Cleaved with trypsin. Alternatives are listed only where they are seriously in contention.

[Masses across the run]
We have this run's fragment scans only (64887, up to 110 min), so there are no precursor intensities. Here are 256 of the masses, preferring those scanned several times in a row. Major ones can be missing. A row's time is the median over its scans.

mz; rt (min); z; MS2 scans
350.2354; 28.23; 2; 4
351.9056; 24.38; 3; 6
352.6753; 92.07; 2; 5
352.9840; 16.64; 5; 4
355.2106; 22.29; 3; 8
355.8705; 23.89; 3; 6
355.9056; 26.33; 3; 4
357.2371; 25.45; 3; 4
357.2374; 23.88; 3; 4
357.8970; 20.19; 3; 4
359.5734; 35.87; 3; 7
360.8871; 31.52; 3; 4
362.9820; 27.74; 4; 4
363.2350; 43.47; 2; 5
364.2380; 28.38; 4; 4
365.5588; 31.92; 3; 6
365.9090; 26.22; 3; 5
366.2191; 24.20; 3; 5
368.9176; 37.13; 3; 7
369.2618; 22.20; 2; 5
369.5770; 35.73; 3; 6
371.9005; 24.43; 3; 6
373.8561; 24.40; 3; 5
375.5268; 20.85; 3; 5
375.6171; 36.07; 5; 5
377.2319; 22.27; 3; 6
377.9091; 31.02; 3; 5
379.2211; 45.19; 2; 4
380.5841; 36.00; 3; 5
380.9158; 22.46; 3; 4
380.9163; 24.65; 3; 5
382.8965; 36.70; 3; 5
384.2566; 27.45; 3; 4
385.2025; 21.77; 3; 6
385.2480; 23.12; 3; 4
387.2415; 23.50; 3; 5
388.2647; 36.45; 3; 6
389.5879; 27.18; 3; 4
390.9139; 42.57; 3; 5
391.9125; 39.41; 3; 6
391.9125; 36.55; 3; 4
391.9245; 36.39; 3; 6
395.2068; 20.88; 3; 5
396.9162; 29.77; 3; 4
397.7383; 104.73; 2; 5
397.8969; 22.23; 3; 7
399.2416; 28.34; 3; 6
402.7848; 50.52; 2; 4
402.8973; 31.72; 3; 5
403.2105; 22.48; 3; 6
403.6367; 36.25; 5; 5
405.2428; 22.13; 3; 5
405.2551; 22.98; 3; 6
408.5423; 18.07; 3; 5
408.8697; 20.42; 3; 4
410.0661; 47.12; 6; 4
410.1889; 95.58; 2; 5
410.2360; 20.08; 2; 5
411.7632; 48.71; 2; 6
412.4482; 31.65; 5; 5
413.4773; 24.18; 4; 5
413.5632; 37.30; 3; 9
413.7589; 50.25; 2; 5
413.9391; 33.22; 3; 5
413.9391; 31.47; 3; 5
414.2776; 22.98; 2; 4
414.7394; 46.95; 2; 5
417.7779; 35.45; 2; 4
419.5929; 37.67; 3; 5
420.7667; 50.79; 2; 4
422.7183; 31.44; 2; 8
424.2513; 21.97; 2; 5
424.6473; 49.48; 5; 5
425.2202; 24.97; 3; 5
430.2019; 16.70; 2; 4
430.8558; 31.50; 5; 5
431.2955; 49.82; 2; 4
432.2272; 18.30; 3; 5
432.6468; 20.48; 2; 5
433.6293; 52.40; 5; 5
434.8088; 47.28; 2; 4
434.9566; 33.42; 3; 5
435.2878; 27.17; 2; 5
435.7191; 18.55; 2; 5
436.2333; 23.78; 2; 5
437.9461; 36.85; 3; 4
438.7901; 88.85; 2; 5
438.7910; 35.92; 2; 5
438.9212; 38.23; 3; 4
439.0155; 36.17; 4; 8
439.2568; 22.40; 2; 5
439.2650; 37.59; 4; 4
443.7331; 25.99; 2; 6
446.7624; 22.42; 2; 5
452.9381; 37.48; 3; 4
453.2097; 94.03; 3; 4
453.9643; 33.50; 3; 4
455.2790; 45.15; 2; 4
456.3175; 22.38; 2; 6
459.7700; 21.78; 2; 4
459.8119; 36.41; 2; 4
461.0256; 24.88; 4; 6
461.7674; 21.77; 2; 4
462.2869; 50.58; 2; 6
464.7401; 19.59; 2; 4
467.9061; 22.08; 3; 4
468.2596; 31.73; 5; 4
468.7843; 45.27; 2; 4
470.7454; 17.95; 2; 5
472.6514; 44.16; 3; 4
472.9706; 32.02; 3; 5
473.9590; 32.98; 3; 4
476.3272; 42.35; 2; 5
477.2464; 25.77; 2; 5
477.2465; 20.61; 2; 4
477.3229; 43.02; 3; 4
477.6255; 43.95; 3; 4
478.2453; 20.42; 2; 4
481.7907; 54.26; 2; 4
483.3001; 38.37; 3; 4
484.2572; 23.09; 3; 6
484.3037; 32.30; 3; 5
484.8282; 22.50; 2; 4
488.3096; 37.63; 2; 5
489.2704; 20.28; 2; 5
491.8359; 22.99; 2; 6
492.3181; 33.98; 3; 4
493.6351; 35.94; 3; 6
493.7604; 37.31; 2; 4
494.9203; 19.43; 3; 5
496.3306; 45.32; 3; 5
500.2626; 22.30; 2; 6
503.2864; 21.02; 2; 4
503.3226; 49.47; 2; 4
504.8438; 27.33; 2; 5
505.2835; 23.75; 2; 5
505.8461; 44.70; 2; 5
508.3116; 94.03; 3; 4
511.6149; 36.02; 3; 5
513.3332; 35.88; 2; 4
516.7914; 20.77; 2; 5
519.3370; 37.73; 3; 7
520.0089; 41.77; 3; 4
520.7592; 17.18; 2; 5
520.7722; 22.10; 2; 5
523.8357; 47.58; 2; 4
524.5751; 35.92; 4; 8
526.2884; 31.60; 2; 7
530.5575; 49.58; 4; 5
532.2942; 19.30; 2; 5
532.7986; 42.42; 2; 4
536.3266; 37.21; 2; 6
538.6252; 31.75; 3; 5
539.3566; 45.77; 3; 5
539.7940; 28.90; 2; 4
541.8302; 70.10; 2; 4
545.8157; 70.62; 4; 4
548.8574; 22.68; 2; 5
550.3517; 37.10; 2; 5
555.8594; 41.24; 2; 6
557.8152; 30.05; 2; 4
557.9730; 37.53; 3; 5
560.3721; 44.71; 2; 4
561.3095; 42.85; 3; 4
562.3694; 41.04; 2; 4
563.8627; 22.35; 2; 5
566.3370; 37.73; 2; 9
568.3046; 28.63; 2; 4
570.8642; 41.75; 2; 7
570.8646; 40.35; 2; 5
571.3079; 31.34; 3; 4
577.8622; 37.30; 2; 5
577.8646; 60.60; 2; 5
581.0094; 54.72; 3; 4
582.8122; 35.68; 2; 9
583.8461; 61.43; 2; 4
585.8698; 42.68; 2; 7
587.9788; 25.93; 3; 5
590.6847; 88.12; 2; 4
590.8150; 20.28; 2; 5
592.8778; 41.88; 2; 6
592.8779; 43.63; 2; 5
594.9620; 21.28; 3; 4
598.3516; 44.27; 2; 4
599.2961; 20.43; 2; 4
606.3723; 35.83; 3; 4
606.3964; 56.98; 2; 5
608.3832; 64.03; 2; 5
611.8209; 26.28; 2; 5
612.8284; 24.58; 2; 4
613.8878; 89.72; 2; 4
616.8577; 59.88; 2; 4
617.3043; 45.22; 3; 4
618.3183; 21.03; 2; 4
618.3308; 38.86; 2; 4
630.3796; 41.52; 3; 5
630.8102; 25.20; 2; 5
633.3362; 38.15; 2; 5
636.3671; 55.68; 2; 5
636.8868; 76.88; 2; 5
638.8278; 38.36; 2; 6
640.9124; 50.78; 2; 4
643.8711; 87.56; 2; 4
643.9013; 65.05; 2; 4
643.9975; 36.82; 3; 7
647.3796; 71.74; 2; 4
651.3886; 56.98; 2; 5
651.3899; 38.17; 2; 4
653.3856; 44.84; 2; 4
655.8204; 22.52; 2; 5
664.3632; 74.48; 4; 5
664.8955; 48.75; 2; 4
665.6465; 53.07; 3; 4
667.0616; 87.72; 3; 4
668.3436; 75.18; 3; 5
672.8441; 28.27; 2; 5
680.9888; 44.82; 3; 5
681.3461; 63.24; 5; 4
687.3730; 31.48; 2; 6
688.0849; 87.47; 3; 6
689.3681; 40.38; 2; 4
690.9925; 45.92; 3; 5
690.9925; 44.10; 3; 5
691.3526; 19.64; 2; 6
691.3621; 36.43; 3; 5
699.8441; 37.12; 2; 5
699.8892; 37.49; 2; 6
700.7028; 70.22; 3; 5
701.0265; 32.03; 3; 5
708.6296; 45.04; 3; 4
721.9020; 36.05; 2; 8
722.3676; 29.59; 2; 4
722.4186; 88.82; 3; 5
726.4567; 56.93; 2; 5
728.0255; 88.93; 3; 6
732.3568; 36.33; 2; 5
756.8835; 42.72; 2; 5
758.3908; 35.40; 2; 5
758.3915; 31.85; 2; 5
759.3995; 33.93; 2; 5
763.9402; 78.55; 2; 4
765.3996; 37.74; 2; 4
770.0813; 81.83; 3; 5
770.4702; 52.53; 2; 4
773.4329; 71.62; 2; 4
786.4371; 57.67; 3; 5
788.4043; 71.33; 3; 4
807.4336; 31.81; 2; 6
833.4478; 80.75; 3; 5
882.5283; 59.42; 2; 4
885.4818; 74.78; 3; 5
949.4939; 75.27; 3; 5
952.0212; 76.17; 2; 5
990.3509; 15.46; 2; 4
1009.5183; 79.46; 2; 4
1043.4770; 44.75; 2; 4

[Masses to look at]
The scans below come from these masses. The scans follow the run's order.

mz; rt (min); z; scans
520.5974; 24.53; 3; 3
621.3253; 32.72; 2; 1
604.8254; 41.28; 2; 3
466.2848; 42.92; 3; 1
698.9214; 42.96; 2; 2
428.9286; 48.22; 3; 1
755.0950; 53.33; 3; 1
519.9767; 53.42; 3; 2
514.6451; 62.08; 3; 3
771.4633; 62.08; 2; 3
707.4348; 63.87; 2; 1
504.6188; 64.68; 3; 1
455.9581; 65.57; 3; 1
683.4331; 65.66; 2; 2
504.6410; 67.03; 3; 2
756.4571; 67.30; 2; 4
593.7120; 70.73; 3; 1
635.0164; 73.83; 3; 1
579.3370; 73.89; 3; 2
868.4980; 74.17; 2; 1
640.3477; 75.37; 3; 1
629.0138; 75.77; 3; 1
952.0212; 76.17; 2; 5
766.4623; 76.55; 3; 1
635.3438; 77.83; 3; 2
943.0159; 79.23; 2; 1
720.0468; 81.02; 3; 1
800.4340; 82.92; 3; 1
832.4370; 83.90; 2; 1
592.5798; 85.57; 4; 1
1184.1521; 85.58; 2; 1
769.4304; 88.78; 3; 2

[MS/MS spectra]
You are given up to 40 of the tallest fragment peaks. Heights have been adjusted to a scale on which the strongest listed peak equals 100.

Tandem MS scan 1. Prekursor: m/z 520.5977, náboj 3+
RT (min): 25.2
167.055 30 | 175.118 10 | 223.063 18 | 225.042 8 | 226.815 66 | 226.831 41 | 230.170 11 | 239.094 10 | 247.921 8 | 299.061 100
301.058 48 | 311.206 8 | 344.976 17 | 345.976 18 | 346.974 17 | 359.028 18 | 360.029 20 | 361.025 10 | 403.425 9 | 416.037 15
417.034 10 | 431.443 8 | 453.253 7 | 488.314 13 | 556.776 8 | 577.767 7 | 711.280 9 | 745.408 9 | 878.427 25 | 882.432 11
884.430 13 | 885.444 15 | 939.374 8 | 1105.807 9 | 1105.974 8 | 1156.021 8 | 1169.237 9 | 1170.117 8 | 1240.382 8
Candidates, best first: not identified

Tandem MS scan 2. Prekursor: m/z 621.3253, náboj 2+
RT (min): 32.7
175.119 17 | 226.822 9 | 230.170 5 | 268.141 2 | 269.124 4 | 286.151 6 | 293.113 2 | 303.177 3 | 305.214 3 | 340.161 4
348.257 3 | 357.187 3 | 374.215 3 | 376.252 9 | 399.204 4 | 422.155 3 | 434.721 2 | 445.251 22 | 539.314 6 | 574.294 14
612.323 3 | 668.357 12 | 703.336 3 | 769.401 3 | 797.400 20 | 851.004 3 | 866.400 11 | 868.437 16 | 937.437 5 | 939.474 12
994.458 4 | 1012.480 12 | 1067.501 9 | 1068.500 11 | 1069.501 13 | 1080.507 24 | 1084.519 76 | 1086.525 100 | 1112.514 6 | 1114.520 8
Candidates, best first: {"[+304.2071]-AYEEAAQR": 0.99}
Interpreted peaks:
  175.119 y1+ +R
  303.177 y2+ +Q
  374.215 y3+ +A
  445.251 y4+ +A
  574.294 y5+ +E
  703.336 y6+ +E
  866.400 y7+ +Y
  376.252 b1+ +[+304.2071]-A
  539.314 b2+ +Y
  668.357 b3+ +E
  797.400 b4+ +E
  868.437 b5+ +A
  939.474 b6+ +A
  286.151 y2-NH3+
  357.187 y3-NH3+
  348.257 a1+
  769.401 a4+
  612.323 precursor-H2O++
  422.155 internal YEE
  305.214 whole tag

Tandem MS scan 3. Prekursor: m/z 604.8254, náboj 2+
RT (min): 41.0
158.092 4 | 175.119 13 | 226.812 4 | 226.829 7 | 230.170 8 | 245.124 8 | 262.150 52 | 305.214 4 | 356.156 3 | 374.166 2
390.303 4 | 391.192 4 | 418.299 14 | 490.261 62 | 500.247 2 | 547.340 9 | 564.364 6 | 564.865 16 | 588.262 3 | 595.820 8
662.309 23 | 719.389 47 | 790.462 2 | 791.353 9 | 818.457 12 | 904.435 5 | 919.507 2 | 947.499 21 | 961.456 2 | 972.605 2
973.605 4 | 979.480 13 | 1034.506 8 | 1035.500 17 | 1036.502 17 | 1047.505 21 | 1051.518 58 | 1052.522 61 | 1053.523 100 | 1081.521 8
Candidates, best first: {"[+304.2071]-LEGDVESR": 0.99}
Interpreted peaks:
  175.119 y1+ +R
  262.150 y2+ +S
  391.192 y3+ +E
  490.261 y4+ +V
  662.309 y6+ +GD
  791.353 y7+ +E
  418.299 b1+ +[+304.2071]-L
  547.340 b2+ +E
  719.389 b4+ +GD
  818.457 b5+ +V
  947.499 b6+ +E
  158.092 y1-NH3+
  245.124 y2-NH3+
  374.166 y3-NH3+
  588.262 y5-NH3+
  390.303 a1+
  790.462 a5+
  919.507 a6+
  595.820 precursor-H2O++
  305.214 whole tag

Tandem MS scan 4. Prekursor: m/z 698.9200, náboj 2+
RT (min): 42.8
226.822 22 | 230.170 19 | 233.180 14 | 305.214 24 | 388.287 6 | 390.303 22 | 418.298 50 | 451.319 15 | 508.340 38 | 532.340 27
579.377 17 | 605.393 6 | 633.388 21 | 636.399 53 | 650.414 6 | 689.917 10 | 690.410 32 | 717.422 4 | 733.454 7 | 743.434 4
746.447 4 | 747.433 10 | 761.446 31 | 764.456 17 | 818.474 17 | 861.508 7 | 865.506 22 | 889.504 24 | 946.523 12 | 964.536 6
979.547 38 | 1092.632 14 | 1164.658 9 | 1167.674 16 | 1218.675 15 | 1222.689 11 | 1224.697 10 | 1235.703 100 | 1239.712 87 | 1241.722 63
Candidates, best first: {"[+304.2071]-LNTQGAGK[+304.2071]": 0.99}
Interpreted peaks:
  451.319 y1+ +K[+304.2071]
  508.340 y2+ +G
  579.377 y3+ +A
  636.399 y4+ +G
  764.456 y5+ +Q
  865.506 y6+ +T
  979.547 y7+ +N
  418.298 b1+ +[+304.2071]-L
  532.340 b2+ +N
  633.388 b3+ +T
  761.446 b4+ +Q
  818.474 b5+ +G
  889.504 b6+ +A
  946.523 b7+ +G
  747.433 y5-NH3+
  743.434 b4-H2O+
  390.303 a1+
  605.393 a3+
  733.454 a4+
  861.508 a6+
  689.917 precursor-H2O++
  690.410 precursor-NH3++
  305.214 whole tag

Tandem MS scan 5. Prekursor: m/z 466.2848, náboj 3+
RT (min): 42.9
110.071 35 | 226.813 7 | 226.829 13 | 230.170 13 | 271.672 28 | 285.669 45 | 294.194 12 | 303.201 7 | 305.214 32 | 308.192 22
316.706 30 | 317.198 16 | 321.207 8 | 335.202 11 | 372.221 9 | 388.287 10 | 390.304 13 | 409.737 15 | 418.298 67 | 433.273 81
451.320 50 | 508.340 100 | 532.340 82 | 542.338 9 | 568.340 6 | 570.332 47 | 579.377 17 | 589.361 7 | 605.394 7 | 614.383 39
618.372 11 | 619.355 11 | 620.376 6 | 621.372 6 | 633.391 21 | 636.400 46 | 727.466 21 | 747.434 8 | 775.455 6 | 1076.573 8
The same neutral mass as scan 4, at another charge and at about the same time. Shared peaks include scan 4's b1+, b2+, b3+, y1+, y2+, y3+ and y4+.
Candidates, best first: {"[+304.2071]-LNTQGAGK[+304.2071]": 0.99}
Interpreted peaks:
  451.320 y1+ +K[+304.2071]
  508.340 y2+ +G
  579.377 y3+ +A
  636.400 y4+ +G
  418.298 b1+ +[+304.2071]-L
  532.340 b2+ +N
  633.391 b3+ +T
  747.434 y5-NH3+
  390.304 a1+
  605.394 a3+
  305.214 whole tag

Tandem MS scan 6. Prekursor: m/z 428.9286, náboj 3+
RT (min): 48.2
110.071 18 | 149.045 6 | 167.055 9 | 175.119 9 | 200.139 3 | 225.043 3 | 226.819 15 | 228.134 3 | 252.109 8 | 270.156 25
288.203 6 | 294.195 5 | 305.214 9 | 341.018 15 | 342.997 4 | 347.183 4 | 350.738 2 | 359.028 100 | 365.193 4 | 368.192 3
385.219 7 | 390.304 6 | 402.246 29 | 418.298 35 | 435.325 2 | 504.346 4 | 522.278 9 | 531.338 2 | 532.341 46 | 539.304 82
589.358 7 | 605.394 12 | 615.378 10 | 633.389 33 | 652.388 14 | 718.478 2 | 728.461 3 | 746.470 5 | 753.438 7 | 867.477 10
Candidates, best first: {"[+304.2071]-LNTIHNLR": 0.99}
Interpreted peaks:
  175.119 y1+ +R
  288.203 y2+ +L
  402.246 y3+ +N
  539.304 y4+ +H
  270.156 y4++
  652.388 y5+ +I
  753.438 y6+ +T
  867.477 y7+ +N
  418.298 b1+ +[+304.2071]-L
  532.341 b2+ +N
  633.389 b3+ +T
  746.470 b4+ +I
  385.219 y3-NH3+
  522.278 y4-NH3+
  615.378 b3-H2O+
  728.461 b4-H2O+
  390.304 a1+
  504.346 a2+
  605.394 a3+
  718.478 a4+
  200.139 internal NL-CO
  228.134 internal NL
  252.109 internal HN
  365.193 internal IHN
  110.071 imm H
  305.214 whole tag

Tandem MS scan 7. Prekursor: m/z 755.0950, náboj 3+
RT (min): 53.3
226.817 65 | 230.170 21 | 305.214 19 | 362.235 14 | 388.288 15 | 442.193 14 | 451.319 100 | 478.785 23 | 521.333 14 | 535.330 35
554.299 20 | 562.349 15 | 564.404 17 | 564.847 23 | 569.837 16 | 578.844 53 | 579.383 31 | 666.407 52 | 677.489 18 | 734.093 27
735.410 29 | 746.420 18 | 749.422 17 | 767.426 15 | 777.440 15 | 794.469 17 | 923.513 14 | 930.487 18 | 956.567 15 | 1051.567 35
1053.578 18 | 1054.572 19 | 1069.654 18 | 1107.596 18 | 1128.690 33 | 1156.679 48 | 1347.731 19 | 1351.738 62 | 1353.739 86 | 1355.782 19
Candidates, best first: {"[+304.2071]-PRPAVMLSPSEQSQK[+304.2071]": 0.99}
Interpreted peaks:
  451.319 y1+ +K[+304.2071]
  579.383 y2+ +Q
  666.407 y3+ +S
  794.469 y4+ +Q
  923.513 y5+ +E
  1107.596 y7+ +PS
  554.299 y7++
  956.567 b6+
  478.785 b6++
  1069.654 b7+ +L
  535.330 b7++
  1156.679 b8+ +S
  578.844 b8++
  735.410 b11++ +PSE
  562.349 y2-NH3+
  777.440 y4-NH3+
  569.837 b8-H2O++
  1128.690 a8+
  749.422 precursor-NH3+++
  442.193 internal PSEQ
  305.214 whole tag

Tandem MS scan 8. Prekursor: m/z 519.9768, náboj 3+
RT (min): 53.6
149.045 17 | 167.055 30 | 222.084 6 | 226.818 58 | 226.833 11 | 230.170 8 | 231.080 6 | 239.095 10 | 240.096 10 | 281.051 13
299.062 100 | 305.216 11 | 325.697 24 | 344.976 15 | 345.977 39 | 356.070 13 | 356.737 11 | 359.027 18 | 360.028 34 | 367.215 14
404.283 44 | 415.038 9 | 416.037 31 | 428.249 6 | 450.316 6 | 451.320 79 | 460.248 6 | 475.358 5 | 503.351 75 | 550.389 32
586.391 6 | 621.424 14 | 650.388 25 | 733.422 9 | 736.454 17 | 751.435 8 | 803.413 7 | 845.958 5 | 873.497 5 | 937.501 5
Candidates, best first: {"[+304.2071]-VVM[+15.9949]TADAVK[+304.2071]": 0.99}
Interpreted peaks:
  451.320 y1+ +K[+304.2071]
  550.389 y2+ +V
  621.424 y3+ +A
  736.454 y4+ +D
  404.283 b1+ +[+304.2071]-V
  503.351 b2+ +V
  650.388 b3+ +M[+15.9949]
  751.435 b4+ +T
  937.501 b6+ +AD
  586.391 b3-CH4SO+
  733.422 b4-H2O+
  873.497 b6-CH4SO+
  475.358 a2+
  305.216 whole tag

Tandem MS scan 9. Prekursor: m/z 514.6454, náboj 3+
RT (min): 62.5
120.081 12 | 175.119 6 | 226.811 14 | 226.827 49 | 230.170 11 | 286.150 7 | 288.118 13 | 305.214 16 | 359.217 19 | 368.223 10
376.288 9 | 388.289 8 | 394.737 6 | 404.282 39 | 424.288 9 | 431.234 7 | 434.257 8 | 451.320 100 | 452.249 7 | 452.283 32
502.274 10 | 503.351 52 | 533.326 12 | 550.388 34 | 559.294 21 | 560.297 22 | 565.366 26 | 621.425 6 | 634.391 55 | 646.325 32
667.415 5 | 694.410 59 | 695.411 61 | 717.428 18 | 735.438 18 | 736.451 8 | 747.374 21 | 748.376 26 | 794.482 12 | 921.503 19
Compared with scan 8, this peptide measures about 15.99 Da lighter. Shared peaks include scan 8's b1+, b2+, y1+, y2+, y3+ and y4+. Shifted by that mass: scan 8's b3+ to 634.391, b4+ to 735.438, b6+ to 921.503.
Candidates, best first: {"[+304.2071]-VVMTADAVK[+304.2071]": 0.99}
Interpreted peaks:
  451.320 y1+ +K[+304.2071]
  550.388 y2+ +V
  621.425 y3+ +A
  736.451 y4+ +D
  404.282 b1+ +[+304.2071]-V
  503.351 b2+ +V
  634.391 b3+ +M
  735.438 b4+ +T
  921.503 b6+ +AD
  717.428 b4-H2O+
  376.288 a1+
  288.118 internal TAD
  305.214 whole tag
Likely also present: [+304.2071]-FLEVTSGAQQR [z=3] - y1+ 175.119, y3+ 431.234, y4+ 502.274, y5+ 559.294, b2+ 565.366, y6+ 646.325, b3+ 694.410, y7+ 747.374

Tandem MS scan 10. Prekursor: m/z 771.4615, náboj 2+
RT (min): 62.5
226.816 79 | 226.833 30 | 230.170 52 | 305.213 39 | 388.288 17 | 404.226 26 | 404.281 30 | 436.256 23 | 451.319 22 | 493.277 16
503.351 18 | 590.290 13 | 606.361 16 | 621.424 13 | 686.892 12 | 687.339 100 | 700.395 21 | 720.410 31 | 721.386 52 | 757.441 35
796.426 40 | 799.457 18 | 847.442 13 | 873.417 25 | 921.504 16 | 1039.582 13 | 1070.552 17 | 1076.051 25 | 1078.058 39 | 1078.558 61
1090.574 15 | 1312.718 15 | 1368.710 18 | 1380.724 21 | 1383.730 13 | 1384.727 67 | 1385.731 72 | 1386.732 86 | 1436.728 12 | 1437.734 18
Same neutral mass as scan 9, at another charge and at about the same time. Recurring here: that scan's b1+, b2+, b6+, y1+ and y3+.
Candidates, best first: {"[+304.2071]-VVMTADAVK[+304.2071]": 0.90}
Interpreted peaks:
  451.319 y1+ +K[+304.2071]
  621.424 y3+ +AV
  1039.582 y7+
  404.281 b1+ +[+304.2071]-V
  503.351 b2+ +V
  921.504 b6+
  305.213 whole tag
Likely also present: [+304.2071]-MGLDATNK[+304.2071]WPGETQR [z=3] - y3+ 404.226, b2+ 493.277, y5+ 590.290, b3+ 606.361, y6+ 687.339, b4+ 721.386, y7+ 873.417

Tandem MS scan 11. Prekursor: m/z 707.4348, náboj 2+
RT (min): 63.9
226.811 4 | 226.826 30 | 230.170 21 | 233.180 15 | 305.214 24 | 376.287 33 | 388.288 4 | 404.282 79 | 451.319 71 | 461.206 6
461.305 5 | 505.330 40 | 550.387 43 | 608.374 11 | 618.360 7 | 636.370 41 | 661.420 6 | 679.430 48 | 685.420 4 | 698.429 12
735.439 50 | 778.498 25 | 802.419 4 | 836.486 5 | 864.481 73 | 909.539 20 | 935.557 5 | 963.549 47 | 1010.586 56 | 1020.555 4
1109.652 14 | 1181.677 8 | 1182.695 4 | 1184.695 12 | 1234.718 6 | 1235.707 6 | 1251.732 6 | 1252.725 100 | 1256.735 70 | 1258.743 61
Candidates, best first: {"[+304.2071]-VTMVEVK[+304.2071]": 0.99}
Interpreted peaks:
  451.319 y1+ +K[+304.2071]
  550.387 y2+ +V
  679.430 y3+ +E
  778.498 y4+ +V
  909.539 y5+ +M
  1010.586 y6+ +T
  404.282 b1+ +[+304.2071]-V
  505.330 b2+ +T
  636.370 b3+ +M
  735.439 b4+ +V
  864.481 b5+ +E
  963.549 b6+ +V
  661.420 y3-H2O+
  618.360 b3-H2O+
  376.287 a1+
  608.374 a3+
  836.486 a5+
  935.557 a6+
  698.429 precursor-H2O++
  461.206 internal TMVE
  305.214 whole tag

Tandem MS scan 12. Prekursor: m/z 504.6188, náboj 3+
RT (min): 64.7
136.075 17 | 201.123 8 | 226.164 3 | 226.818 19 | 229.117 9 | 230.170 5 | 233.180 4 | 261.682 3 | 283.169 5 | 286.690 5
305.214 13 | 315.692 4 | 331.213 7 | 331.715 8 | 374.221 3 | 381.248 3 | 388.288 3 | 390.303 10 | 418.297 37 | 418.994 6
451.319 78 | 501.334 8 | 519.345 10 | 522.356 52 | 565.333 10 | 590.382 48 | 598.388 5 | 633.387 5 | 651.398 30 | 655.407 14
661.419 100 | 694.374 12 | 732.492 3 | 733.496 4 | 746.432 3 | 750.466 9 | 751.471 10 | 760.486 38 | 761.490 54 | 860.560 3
Candidates, best first: {"[+304.2071]-IM[+15.9949]EYGFK[+304.2071]": 0.99}
Interpreted peaks:
  451.319 y1+ +K[+304.2071]
  226.164 y1++
  598.388 y2+ +F
  655.407 y3+ +G
  418.297 b1+ +[+304.2071]-I
  565.333 b2+ +M[+15.9949]
  694.374 b3+ +E
  501.334 b2-CH4SO+
  390.303 a1+
  136.075 imm Y
  305.214 whole tag
Likely also present: [+304.2071]-ITAAVVEAK[+304.2071] [z=3] - b2+ 519.345, y2+ 522.356, b3+ 590.382, y3+ 651.398, b4+ 661.419, y4+ 750.466, b5+ 760.486

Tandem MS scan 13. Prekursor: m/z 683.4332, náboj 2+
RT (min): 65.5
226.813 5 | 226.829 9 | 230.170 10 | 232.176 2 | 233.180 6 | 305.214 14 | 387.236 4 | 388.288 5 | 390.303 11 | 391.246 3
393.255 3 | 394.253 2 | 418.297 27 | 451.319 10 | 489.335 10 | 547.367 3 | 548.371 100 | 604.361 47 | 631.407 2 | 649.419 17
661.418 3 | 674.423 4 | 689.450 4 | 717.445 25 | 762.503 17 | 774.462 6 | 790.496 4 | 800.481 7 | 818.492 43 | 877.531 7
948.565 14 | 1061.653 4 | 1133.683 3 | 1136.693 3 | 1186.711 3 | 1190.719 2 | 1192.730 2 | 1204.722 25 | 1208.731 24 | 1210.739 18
Candidates, best first: {"[+304.2071]-LADLTPK[+304.2071]": 0.95}
Interpreted peaks:
  451.319 y1+ +K[+304.2071]
  548.371 y2+ +P
  649.419 y3+ +T
  762.503 y4+ +L
  877.531 y5+ +D
  948.565 y6+ +A
  418.297 b1+ +[+304.2071]-L
  489.335 b2+ +A
  604.361 b3+ +D
  717.445 b4+ +L
  818.492 b5+ +T
  631.407 y3-H2O+
  800.481 b5-H2O+
  390.303 a1+
  689.450 a4+
  790.496 a5+
  674.423 precursor-H2O++
  305.214 whole tag

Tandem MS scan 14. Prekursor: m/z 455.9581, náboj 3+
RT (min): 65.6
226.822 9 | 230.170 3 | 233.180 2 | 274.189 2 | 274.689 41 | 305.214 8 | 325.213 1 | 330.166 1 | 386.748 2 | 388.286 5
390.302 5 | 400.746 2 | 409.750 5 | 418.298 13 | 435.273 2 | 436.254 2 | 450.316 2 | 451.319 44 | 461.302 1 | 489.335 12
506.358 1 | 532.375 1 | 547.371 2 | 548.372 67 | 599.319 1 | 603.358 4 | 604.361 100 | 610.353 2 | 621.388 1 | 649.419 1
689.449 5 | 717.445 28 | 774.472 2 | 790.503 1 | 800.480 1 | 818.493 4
The same neutral mass as scan 13, in a different charge state and at about the same time. Shared peaks include that scan's b1+, b2+, b3+, b4+, b5+, y1+, y2+ and y3+.
Candidates, best first: {"[+304.2071]-LADLTPK[+304.2071]": 0.95}
Interpreted peaks:
  451.319 y1+ +K[+304.2071]
  548.372 y2+ +P
  274.689 y2++
  649.419 y3+ +T
  325.213 y3++
  418.298 b1+ +[+304.2071]-L
  489.335 b2+ +A
  604.361 b3+ +D
  717.445 b4+ +L
  818.493 b5+ +T
  800.480 b5-H2O+
  390.302 a1+
  689.449 a4+
  790.503 a5+
  330.166 internal DLT
  305.214 whole tag

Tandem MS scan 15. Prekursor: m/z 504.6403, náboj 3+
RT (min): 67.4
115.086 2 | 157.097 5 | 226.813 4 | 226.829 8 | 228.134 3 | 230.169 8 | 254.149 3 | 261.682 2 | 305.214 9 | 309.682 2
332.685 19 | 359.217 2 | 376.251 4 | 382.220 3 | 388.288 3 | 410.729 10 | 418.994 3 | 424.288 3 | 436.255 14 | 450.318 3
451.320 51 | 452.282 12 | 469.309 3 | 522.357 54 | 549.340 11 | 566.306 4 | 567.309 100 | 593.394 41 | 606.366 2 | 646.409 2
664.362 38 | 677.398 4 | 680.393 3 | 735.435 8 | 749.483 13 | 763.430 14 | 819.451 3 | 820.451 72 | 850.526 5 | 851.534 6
Candidates, best first: {"[+304.2071]-FDPVGVAAK[+304.2071]": 0.99}
Interpreted peaks:
  451.320 y1+ +K[+304.2071]
  522.357 y2+ +A
  261.682 y2++
  593.394 y3+ +A
  749.483 y5+ +GV
  452.282 b1+ +[+304.2071]-F
  567.309 b2+ +D
  664.362 b3+ +P
  763.430 b4+ +V
  820.451 b5+ +G
  424.288 a1+
  735.435 a4+
  157.097 internal VG
  228.134 internal GVA
  254.149 internal PVG
  305.214 whole tag

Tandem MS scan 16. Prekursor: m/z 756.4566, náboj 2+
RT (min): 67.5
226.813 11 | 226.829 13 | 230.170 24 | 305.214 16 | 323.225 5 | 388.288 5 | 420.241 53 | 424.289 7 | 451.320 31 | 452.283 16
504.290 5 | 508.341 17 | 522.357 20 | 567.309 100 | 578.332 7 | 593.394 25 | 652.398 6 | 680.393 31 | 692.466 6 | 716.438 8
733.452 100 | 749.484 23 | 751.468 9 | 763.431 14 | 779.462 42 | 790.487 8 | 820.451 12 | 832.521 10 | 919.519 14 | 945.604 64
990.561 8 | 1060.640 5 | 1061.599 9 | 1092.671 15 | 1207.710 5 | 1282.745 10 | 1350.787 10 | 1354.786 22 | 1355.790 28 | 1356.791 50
The same neutral mass as scan 15, at another charge and at about the same time. Recurring here: scan 15's b1+, b2+, b4+, b5+, y1+, y2+, y3+ and y5+.
Candidates, best first: {"[+304.2071]-FDPVGVAAK[+304.2071]": 0.99}
Interpreted peaks:
  451.320 y1+ +K[+304.2071]
  522.357 y2+ +A
  593.394 y3+ +A
  692.466 y4+ +V
  749.484 y5+ +G
  945.604 y7+ +PV
  1060.640 y8+ +D
  452.283 b1+ +[+304.2071]-F
  567.309 b2+ +D
  763.431 b4+ +PV
  820.451 b5+ +G
  919.519 b6+ +V
  990.561 b7+ +A
  1061.599 b8+ +A
  424.289 a1+
  305.214 whole tag

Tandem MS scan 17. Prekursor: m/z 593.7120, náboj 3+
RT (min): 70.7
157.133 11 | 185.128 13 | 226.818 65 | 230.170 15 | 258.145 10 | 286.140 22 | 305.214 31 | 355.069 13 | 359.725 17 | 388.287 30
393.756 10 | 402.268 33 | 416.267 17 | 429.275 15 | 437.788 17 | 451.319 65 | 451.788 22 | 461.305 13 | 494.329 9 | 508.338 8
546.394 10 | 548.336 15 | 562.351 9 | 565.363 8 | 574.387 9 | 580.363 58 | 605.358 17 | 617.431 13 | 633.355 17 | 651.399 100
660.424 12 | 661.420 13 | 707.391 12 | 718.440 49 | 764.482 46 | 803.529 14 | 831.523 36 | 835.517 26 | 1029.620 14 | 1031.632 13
Candidates, best first: {"LK[+304.2071]DGLLAIAEK[+304.2071]": 0.99}
Interpreted peaks:
  451.319 y1+ +K[+304.2071]
  580.363 y2+ +E
  651.399 y3+ +A
  764.482 y4+ +I
  835.517 y5+ +A
  546.394 b2+ +LK[+304.2071]
  661.420 b3+ +D
  718.440 b4+ +G
  359.725 b4++
  831.523 b5+ +L
  416.267 b5++
  562.351 y2-H2O+
  803.529 a5+
  157.133 internal LA-CO
  185.128 internal LA
  286.140 internal DGL
  548.336 internal K[+304.2071]D
  605.358 internal K[+304.2071]DG
  305.214 whole tag

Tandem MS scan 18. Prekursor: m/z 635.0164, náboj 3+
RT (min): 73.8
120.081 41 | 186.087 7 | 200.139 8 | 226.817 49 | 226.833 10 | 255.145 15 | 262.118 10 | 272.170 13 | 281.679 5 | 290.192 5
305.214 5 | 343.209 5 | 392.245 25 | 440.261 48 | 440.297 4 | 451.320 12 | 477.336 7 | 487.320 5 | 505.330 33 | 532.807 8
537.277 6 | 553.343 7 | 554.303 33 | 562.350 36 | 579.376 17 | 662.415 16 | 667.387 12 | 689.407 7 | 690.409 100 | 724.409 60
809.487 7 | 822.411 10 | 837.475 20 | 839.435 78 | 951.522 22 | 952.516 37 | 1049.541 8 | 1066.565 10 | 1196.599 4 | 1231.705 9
Candidates, best first: {"[+304.2071]-SLGQFNLDGINPAPR": 0.99}
Interpreted peaks:
  272.170 y2+ +PR
  343.209 y3+ +A
  440.261 y4+ +P
  554.303 y5+ +N
  667.387 y6+ +I
  724.409 y7+ +G
  839.435 y8+ +D
  952.516 y9+ +L
  1066.565 y10+ +N
  392.245 b1+ +[+304.2071]-S
  505.330 b2+ +L
  562.350 b3+ +G
  690.409 b4+ +Q
  837.475 b5+ +F
  951.522 b6+ +N
  255.145 y2-NH3+
  537.277 y5-NH3+
  822.411 y8-NH3+
  1049.541 y10-NH3+
  1196.599 y11-NH3+
  487.320 b2-H2O+
  477.336 a2+
  662.415 a4+
  809.487 a5+
  186.087 internal GQ
  262.118 internal FN
  120.081 imm F
  305.214 whole tag

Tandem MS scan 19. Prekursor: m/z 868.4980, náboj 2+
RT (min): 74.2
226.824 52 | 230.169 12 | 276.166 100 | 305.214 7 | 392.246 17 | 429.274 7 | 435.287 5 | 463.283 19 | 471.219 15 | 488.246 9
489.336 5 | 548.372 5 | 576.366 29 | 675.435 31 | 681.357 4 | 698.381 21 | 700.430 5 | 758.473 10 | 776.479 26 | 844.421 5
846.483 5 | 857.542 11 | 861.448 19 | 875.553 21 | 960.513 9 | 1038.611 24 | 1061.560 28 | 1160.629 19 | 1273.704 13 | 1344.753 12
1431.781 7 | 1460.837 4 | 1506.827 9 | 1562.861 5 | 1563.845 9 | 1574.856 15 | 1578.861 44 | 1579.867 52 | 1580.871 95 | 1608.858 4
Candidates, best first: {"[+304.2071]-SALVTVYPLPDTR": 0.99}
Interpreted peaks:
  276.166 y2+ +TR
  488.246 y4+ +PD
  698.381 y6+ +PL
  861.448 y7+ +Y
  960.513 y8+ +V
  1061.560 y9+ +T
  1160.629 y10+ +V
  1273.704 y11+ +L
  1344.753 y12+ +A
  392.246 b1+ +[+304.2071]-S
  463.283 b2+ +A
  576.366 b3+ +L
  675.435 b4+ +V
  776.479 b5+ +T
  875.553 b6+ +V
  1038.611 b7+ +Y
  1460.837 b11+
  471.219 y4-NH3+
  681.357 y6-NH3+
  844.421 y7-NH3+
  758.473 b5-H2O+
  857.542 b6-H2O+
  435.287 a2+
  548.372 a3+
  305.214 whole tag

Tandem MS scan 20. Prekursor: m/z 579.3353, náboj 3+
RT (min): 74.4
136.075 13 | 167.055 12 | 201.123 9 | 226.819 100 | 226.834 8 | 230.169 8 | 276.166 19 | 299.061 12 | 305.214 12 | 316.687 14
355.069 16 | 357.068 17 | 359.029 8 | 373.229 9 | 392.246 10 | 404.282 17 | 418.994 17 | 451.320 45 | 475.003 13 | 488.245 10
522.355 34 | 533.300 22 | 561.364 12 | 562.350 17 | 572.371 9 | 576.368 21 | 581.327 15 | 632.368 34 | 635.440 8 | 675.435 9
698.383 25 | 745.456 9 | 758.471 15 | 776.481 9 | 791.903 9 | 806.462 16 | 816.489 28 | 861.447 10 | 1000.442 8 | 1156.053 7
Same neutral mass as scan 19, in a different charge state and at about the same time. The peaks in common include scan 19's b1+, b3+, b4+, b5+, y2+, y4+, y6+ and y7+.
Candidates, best first: {"[+304.2071]-SALVTVYPLPDTR": 0.99}
Interpreted peaks:
  276.166 y2+ +TR
  488.245 y4+ +PD
  698.383 y6+ +PL
  861.447 y7+ +Y
  392.246 b1+ +[+304.2071]-S
  576.368 b3+ +AL
  675.435 b4+ +V
  776.481 b5+ +T
  758.471 b5-H2O+
  136.075 imm Y
  305.214 whole tag

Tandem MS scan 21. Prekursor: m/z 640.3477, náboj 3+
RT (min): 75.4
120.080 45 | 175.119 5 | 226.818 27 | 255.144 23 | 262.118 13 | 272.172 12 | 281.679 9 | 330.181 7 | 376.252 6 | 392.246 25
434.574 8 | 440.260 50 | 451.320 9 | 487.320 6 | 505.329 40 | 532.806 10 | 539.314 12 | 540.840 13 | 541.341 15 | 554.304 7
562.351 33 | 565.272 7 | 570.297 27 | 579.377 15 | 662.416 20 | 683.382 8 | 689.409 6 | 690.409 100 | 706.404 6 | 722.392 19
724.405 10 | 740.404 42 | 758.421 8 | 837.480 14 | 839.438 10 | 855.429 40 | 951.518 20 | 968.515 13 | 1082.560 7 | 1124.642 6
Candidates, best first: unassigned

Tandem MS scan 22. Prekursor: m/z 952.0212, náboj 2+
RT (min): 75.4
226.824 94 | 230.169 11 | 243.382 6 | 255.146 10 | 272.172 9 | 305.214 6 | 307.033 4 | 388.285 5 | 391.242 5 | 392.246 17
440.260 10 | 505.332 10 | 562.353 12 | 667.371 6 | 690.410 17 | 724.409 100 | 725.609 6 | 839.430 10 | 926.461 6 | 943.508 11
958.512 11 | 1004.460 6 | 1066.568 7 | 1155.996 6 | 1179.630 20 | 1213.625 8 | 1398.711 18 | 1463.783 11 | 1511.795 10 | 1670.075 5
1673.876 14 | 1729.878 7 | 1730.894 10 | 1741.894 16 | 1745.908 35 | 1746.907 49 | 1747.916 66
Same neutral mass as scan 18, in a different charge state, but 2 min later. Recurring here: that scan's b2+, b3+, b4+, y2+, y4+, y7+, y8+ and y10+.
Candidates, best first: {"[+304.2071]-SLGQFNLDGINPAPR": 0.99}
Interpreted peaks:
  272.172 y2+ +PR
  440.260 y4+ +PA
  724.409 y7+ +GIN
  839.430 y8+ +D
  1066.568 y10+ +NL
  1213.625 y11+ +F
  1398.711 y13+ +GQ
  1511.795 y14+ +L
  392.246 b1+ +[+304.2071]-S
  505.332 b2+ +L
  562.353 b3+ +G
  690.410 b4+ +Q
  1179.630 b8+
  1463.783 b11+ +GIN
  255.146 y2-NH3+
  943.508 precursor-NH3++
  305.214 whole tag

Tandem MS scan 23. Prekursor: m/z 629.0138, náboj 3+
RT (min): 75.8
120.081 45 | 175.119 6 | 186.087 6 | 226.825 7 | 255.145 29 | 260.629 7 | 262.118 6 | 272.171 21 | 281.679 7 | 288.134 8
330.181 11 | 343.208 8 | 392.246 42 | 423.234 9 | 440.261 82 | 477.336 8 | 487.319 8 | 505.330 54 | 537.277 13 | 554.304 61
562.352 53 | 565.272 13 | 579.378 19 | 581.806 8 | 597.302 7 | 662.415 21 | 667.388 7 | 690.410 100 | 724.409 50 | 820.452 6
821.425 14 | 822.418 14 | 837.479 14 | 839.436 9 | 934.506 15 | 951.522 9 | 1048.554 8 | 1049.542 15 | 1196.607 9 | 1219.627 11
Relative to scan 18, this peptide measures about 18.01 Da lighter. Shared peaks include scan 18's b5+, b6+, y2+, y3+, y4+, y5+, y6+ and y7+. Moved by the same mass: scan 18's y8+ to 821.425, y9+ to 934.506, y10+ to 1048.554.
Candidates, best first: {"[+304.2071]-SLGQFNLD[-18.0106]GINPAPR": 0.85}
Interpreted peaks:
  175.119 y1+ +R
  272.171 y2+ +P
  343.208 y3+ +A
  440.261 y4+ +P
  554.304 y5+ +N
  667.388 y6+ +I
  724.409 y7+ +G
  821.425 y8+ +D[-18.0106]
  934.506 y9+ +L
  1048.554 y10+ +N
  392.246 b1+ +[+304.2071]-S
  505.330 b2+ +L
  562.352 b3+ +G
  690.410 b4+ +Q
  837.479 b5+ +F
  951.522 b6+ +N
  255.145 y2-NH3+
  423.234 y4-NH3+
  537.277 y5-NH3+
  487.319 b2-H2O+
  820.452 b5-NH3+
  477.336 a2+
  662.415 a4+
  186.087 internal GQ
  262.118 internal FN
  120.081 imm F

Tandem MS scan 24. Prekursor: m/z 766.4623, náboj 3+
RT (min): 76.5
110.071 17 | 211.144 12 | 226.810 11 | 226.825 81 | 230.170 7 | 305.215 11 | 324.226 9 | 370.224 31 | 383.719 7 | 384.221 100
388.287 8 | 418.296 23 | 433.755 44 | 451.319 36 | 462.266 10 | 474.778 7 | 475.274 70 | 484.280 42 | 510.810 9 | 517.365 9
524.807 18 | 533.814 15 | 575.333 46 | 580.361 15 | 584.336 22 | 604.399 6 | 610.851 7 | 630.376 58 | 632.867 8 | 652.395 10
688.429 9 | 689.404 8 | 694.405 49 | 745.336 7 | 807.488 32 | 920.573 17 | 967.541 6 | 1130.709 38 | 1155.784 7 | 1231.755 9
Candidates, best first: {"[+304.2071]-IPDHVTVTPIIINEK[+304.2071]": 0.99}
Interpreted peaks:
  451.319 y1+ +K[+304.2071]
  580.361 y2+ +E
  694.405 y3+ +N
  807.488 y4+ +I
  920.573 y5+ +I
  1130.709 y7+ +PI
  1231.755 y8+ +T
  418.296 b1+ +[+304.2071]-I
  630.376 b3+ +PD
  384.221 b4++ +H
  433.755 b5++ +V
  484.280 b6++ +T
  533.814 b7++ +V
  584.336 b8++ +T
  632.867 b9++ +P
  689.404 b10++ +I
  475.274 b6-H2O++
  524.807 b7-H2O++
  575.333 b8-H2O++
  211.144 internal PI
  324.226 internal PII
  110.071 imm H
  305.215 whole tag

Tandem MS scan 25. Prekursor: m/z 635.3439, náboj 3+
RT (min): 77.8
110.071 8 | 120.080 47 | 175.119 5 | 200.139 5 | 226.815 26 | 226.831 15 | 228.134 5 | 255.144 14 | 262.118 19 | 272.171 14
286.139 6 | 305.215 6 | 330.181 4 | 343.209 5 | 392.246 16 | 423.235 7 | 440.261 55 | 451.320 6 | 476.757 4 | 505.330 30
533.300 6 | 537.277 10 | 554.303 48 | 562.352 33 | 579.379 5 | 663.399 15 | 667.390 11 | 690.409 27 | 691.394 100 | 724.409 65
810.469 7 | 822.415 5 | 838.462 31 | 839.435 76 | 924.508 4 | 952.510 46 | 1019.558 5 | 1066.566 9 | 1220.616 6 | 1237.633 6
Compared with scan 22, the neutral mass is about 0.98 Da heavier. Recurring here: that scan's b1+, b2+, b3+, y2+, y4+, y7+, y8+ and y10+. Shifted by that mass: that scan's b4+ to 691.394.
Candidates, best first: {"[+304.2071]-SLGQ[+0.9840]FNLDGINPAPR": 0.98}
Interpreted peaks:
  175.119 y1+ +R
  272.171 y2+ +P
  343.209 y3+ +A
  440.261 y4+ +P
  554.303 y5+ +N
  667.390 y6+ +I
  724.409 y7+ +G
  839.435 y8+ +D
  1066.566 y10+ +NL
  392.246 b1+ +[+304.2071]-S
  505.330 b2+ +L
  562.352 b3+ +G
  691.394 b4+ +Q[+0.9840]
  838.462 b5+ +F
  952.510 b6+ +N
  1237.633 b9+ +LDG
  255.144 y2-NH3+
  423.235 y4-NH3+
  537.277 y5-NH3+
  822.415 y8-NH3+
  1220.616 b9-NH3+
  663.399 a4+
  810.469 a5+
  924.508 a6+
  200.139 internal NL-CO
  228.134 internal NL
  262.118 internal FN
  286.139 internal LDG
  120.080 imm F
  305.215 whole tag

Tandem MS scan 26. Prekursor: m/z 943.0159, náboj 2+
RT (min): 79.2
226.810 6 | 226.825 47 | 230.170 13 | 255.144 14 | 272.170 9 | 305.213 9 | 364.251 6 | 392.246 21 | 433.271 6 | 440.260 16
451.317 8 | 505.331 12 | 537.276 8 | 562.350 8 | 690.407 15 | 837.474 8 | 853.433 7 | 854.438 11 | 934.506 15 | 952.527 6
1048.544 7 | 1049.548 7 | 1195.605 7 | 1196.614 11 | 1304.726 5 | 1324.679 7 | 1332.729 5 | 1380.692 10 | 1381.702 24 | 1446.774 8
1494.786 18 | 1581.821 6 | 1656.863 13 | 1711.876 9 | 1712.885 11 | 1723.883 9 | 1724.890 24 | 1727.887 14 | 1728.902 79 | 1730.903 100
The same neutral mass as scan 23, at another charge, but 3 min later. Shared peaks include that scan's b2+, b3+, b4+, b5+, y2+, y4+, y9+ and y10+.
Candidates, best first: {"[+304.2071]-SLGQFNLD[-18.0106]GINPAPR": 0.85}
Interpreted peaks:
  272.170 y2+ +PR
  440.260 y4+ +PA
  934.506 y9+
  1048.544 y10+ +N
  1195.605 y11+ +F
  1380.692 y13+ +GQ
  392.246 b1+ +[+304.2071]-S
  505.331 b2+ +L
  562.350 b3+ +G
  690.407 b4+ +Q
  837.474 b5+ +F
  255.144 y2-NH3+
  537.276 y5-NH3+
  364.251 a1+
  305.213 whole tag
  1049.548 y10+ 13C

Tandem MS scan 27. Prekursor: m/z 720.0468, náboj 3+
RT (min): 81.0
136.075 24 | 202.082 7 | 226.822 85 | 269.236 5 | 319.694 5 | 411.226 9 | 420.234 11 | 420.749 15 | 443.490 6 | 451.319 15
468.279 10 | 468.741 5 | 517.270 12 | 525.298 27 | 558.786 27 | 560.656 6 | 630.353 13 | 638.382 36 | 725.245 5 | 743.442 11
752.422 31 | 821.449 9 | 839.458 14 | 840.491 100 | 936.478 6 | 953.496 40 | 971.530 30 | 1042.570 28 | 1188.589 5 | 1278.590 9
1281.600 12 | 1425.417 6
Candidates, best first: {"[+304.2071]-YGINSNYAMPLINVER": 0.99}
Interpreted peaks:
  517.270 y4+
  630.353 y5+ +I
  743.442 y6+ +L
  840.491 y7+ +P
  420.749 y7++
  971.530 y8+ +M
  1042.570 y9+ +A
  468.279 b1+ +[+304.2071]-Y
  525.298 b2+ +G
  638.382 b3+ +I
  752.422 b4+ +N
  839.458 b5+ +S
  953.496 b6+ +N
  821.449 b5-H2O+
  936.478 b6-NH3+
  202.082 internal NS
  136.075 imm Y

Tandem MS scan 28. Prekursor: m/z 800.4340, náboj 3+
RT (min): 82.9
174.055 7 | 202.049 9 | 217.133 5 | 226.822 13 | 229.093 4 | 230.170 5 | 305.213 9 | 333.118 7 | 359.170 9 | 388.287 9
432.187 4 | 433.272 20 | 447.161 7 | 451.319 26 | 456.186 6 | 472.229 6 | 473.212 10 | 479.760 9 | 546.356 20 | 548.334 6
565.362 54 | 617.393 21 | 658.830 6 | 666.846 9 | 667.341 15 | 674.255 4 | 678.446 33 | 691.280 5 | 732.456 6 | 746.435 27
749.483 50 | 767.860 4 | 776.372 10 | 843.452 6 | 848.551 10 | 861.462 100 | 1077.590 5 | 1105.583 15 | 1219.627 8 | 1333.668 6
Candidates, best first: {"[+304.2071]-QLAEDPFNNW[+31.9898]VALNK[+304.2071]": 0.90}
Interpreted peaks:
  451.319 y1+ +K[+304.2071]
  565.362 y2+ +N
  678.446 y3+ +L
  749.483 y4+ +A
  848.551 y5+ +V
  433.272 b1+ +[+304.2071]-Q
  546.356 b2+ +L
  617.393 b3+ +A
  746.435 b4+ +E
  861.462 b5+ +D
  1105.583 b7+ +PF
  1219.627 b8+ +N
  1333.668 b9+ +N
  548.334 y2-NH3+
  732.456 y4-NH3+
  843.452 b5-H2O+
  1077.590 a7+
  229.093 internal NN
  333.118 internal NW[+31.9898]
  359.170 internal PFN
  432.187 internal NW[+31.9898]V
  447.161 internal NNW[+31.9898]
  473.212 internal PFNN
  691.280 internal PFNNW[+31.9898]
  305.213 whole tag

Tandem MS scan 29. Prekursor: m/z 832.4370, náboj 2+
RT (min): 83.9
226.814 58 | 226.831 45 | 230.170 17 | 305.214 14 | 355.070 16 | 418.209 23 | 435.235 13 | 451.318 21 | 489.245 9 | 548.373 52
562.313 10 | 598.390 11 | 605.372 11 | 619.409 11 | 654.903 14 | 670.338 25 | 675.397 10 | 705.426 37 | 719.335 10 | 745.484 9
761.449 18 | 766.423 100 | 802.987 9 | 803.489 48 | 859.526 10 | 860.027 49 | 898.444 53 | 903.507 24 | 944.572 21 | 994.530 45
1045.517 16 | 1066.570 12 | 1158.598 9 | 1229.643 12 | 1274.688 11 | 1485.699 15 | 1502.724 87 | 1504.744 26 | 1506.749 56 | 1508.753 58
Candidates, best first: {"[+304.2071]-SYDLDFLAPYR": 0.99}
Interpreted peaks:
  435.235 y3+ +PYR
  766.423 y6+ +FLA
  994.530 y8+ +LD
  670.338 b3+ +[+304.2071]-SYD
  898.444 b5+ +LD
  1045.517 b6+ +F
  1158.598 b7+ +L
  1229.643 b8+ +A
  418.209 y3-NH3+
  489.245 y4-NH3+
  305.214 whole tag

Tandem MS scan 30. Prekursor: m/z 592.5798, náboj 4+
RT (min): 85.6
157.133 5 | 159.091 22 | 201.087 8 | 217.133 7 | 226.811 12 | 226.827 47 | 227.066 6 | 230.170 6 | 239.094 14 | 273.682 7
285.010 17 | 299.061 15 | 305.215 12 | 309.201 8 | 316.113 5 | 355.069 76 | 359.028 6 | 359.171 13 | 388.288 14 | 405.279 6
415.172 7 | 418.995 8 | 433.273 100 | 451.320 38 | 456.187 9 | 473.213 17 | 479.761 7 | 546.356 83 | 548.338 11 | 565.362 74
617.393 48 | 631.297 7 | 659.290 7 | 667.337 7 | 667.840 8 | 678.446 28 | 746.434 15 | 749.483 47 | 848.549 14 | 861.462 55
Against scan 28, the neutral mass is about 31.99 Da lighter. The peaks in common include scan 28's b3+, b4+, b5+, y1+, y2+, y3+, y4+ and y5+.
Candidates, best first: {"[+304.2071]-QLAEDPFNNWVALNK[+304.2071]": 0.99}
Interpreted peaks:
  451.320 y1+ +K[+304.2071]
  565.362 y2+ +N
  678.446 y3+ +L
  749.483 y4+ +A
  848.549 y5+ +V
  433.273 b1+ +[+304.2071]-Q
  546.356 b2+ +L
  617.393 b3+ +A
  746.434 b4+ +E
  861.462 b5+ +D
  548.338 y2-NH3+
  405.279 a1+
  201.087 internal AE
  316.113 internal AED
  359.171 internal PFN
  415.172 internal NNW
  473.213 internal PFNN
  659.290 internal PFNNW
  159.091 imm W
  305.215 whole tag

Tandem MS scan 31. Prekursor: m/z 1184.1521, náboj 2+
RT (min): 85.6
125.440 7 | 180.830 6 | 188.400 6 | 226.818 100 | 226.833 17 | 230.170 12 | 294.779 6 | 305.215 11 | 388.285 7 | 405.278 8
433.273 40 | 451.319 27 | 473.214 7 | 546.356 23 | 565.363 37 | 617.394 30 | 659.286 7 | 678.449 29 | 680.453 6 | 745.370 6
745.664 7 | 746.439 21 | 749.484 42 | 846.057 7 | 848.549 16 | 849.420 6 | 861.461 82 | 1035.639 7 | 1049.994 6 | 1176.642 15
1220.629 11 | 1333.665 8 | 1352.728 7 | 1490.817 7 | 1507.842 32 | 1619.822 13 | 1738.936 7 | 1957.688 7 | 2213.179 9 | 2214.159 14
Same neutral mass as scan 30, in a different charge state and at about the same time. Recurring here: that scan's b3+, b4+, b5+, y1+, y2+, y3+, y4+ and y5+.
Candidates, best first: {"[+304.2071]-QLAEDPFNNWVALNK[+304.2071]": 0.99}
Interpreted peaks:
  451.319 y1+ +K[+304.2071]
  565.363 y2+ +N
  678.449 y3+ +L
  749.484 y4+ +A
  848.549 y5+ +V
  433.273 b1+ +[+304.2071]-Q
  546.356 b2+ +L
  617.394 b3+ +A
  746.439 b4+ +E
  861.461 b5+ +D
  1333.665 b9+
  405.278 a1+
  473.214 internal PFNN
  305.215 whole tag

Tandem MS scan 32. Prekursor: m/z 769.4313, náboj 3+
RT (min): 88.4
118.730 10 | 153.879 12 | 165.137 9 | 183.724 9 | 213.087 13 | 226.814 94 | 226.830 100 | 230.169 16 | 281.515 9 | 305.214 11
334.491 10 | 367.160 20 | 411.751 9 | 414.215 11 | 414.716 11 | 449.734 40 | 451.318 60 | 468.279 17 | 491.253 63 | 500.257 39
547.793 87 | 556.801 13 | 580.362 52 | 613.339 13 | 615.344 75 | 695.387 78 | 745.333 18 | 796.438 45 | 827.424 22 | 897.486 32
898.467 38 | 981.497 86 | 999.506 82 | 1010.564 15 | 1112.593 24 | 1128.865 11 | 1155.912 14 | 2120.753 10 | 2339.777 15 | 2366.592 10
Candidates, best first: {"[+304.2071]-YFPDATILALTTN[+0.9840]EK[+304.2071]": 0.99}
Interpreted peaks:
  451.318 y1+ +K[+304.2071]
  580.362 y2+ +E
  695.387 y3+ +N[+0.9840]
  796.438 y4+ +T
  897.486 y5+ +T
  1010.564 y6+ +L
  468.279 b1+ +[+304.2071]-Y
  615.344 b2+ +F
  827.424 b4+ +PD
  898.467 b5+ +A
  999.506 b6+ +T
  1112.593 b7+ +I
  981.497 b6-H2O+
  213.087 internal PD
  305.214 whole tag

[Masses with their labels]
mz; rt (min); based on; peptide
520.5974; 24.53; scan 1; unknown
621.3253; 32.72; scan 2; [+304.2071]-AYEEAAQR
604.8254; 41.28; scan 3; [+304.2071]-LEGDVESR
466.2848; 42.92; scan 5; [+304.2071]-LNTQGAGK[+304.2071]
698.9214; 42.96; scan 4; [+304.2071]-LNTQGAGK[+304.2071]
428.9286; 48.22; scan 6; [+304.2071]-LNTIHNLR
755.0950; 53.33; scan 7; [+304.2071]-PRPAVMLSPSEQSQK[+304.2071]
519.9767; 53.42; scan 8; [+304.2071]-VVM[+15.9949]TADAVK[+304.2071]
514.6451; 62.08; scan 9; [+304.2071]-VVMTADAVK[+304.2071]
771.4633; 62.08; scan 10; [+304.2071]-VVMTADAVK[+304.2071]
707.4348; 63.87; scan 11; [+304.2071]-VTMVEVK[+304.2071]
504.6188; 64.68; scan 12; [+304.2071]-IM[+15.9949]EYGFK[+304.2071]
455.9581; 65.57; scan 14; [+304.2071]-LADLTPK[+304.2071]
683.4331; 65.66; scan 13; [+304.2071]-LADLTPK[+304.2071]
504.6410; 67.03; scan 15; [+304.2071]-FDPVGVAAK[+304.2071]
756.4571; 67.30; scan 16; [+304.2071]-FDPVGVAAK[+304.2071]
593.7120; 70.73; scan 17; LK[+304.2071]DGLLAIAEK[+304.2071]
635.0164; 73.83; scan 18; [+304.2071]-SLGQFNLDGINPAPR
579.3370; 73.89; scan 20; [+304.2071]-SALVTVYPLPDTR
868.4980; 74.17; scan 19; [+304.2071]-SALVTVYPLPDTR
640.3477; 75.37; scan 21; unknown
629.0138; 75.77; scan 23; [+304.2071]-SLGQFNLD[-18.0106]GINPAPR
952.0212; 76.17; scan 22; [+304.2071]-SLGQFNLDGINPAPR
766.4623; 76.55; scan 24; [+304.2071]-IPDHVTVTPIIINEK[+304.2071]
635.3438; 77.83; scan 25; [+304.2071]-SLGQ[+0.9840]FNLDGINPAPR
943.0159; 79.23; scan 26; [+304.2071]-SLGQFNLD[-18.0106]GINPAPR
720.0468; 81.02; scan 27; [+304.2071]-YGINSNYAMPLINVER
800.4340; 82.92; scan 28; [+304.2071]-QLAEDPFNNW[+31.9898]VALNK[+304.2071]
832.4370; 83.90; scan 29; [+304.2071]-SYDLDFLAPYR
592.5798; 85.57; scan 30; [+304.2071]-QLAEDPFNNWVALNK[+304.2071]
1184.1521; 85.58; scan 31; [+304.2071]-QLAEDPFNNWVALNK[+304.2071]
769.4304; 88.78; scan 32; [+304.2071]-YFPDATILALTTN[+0.9840]EK[+304.2071]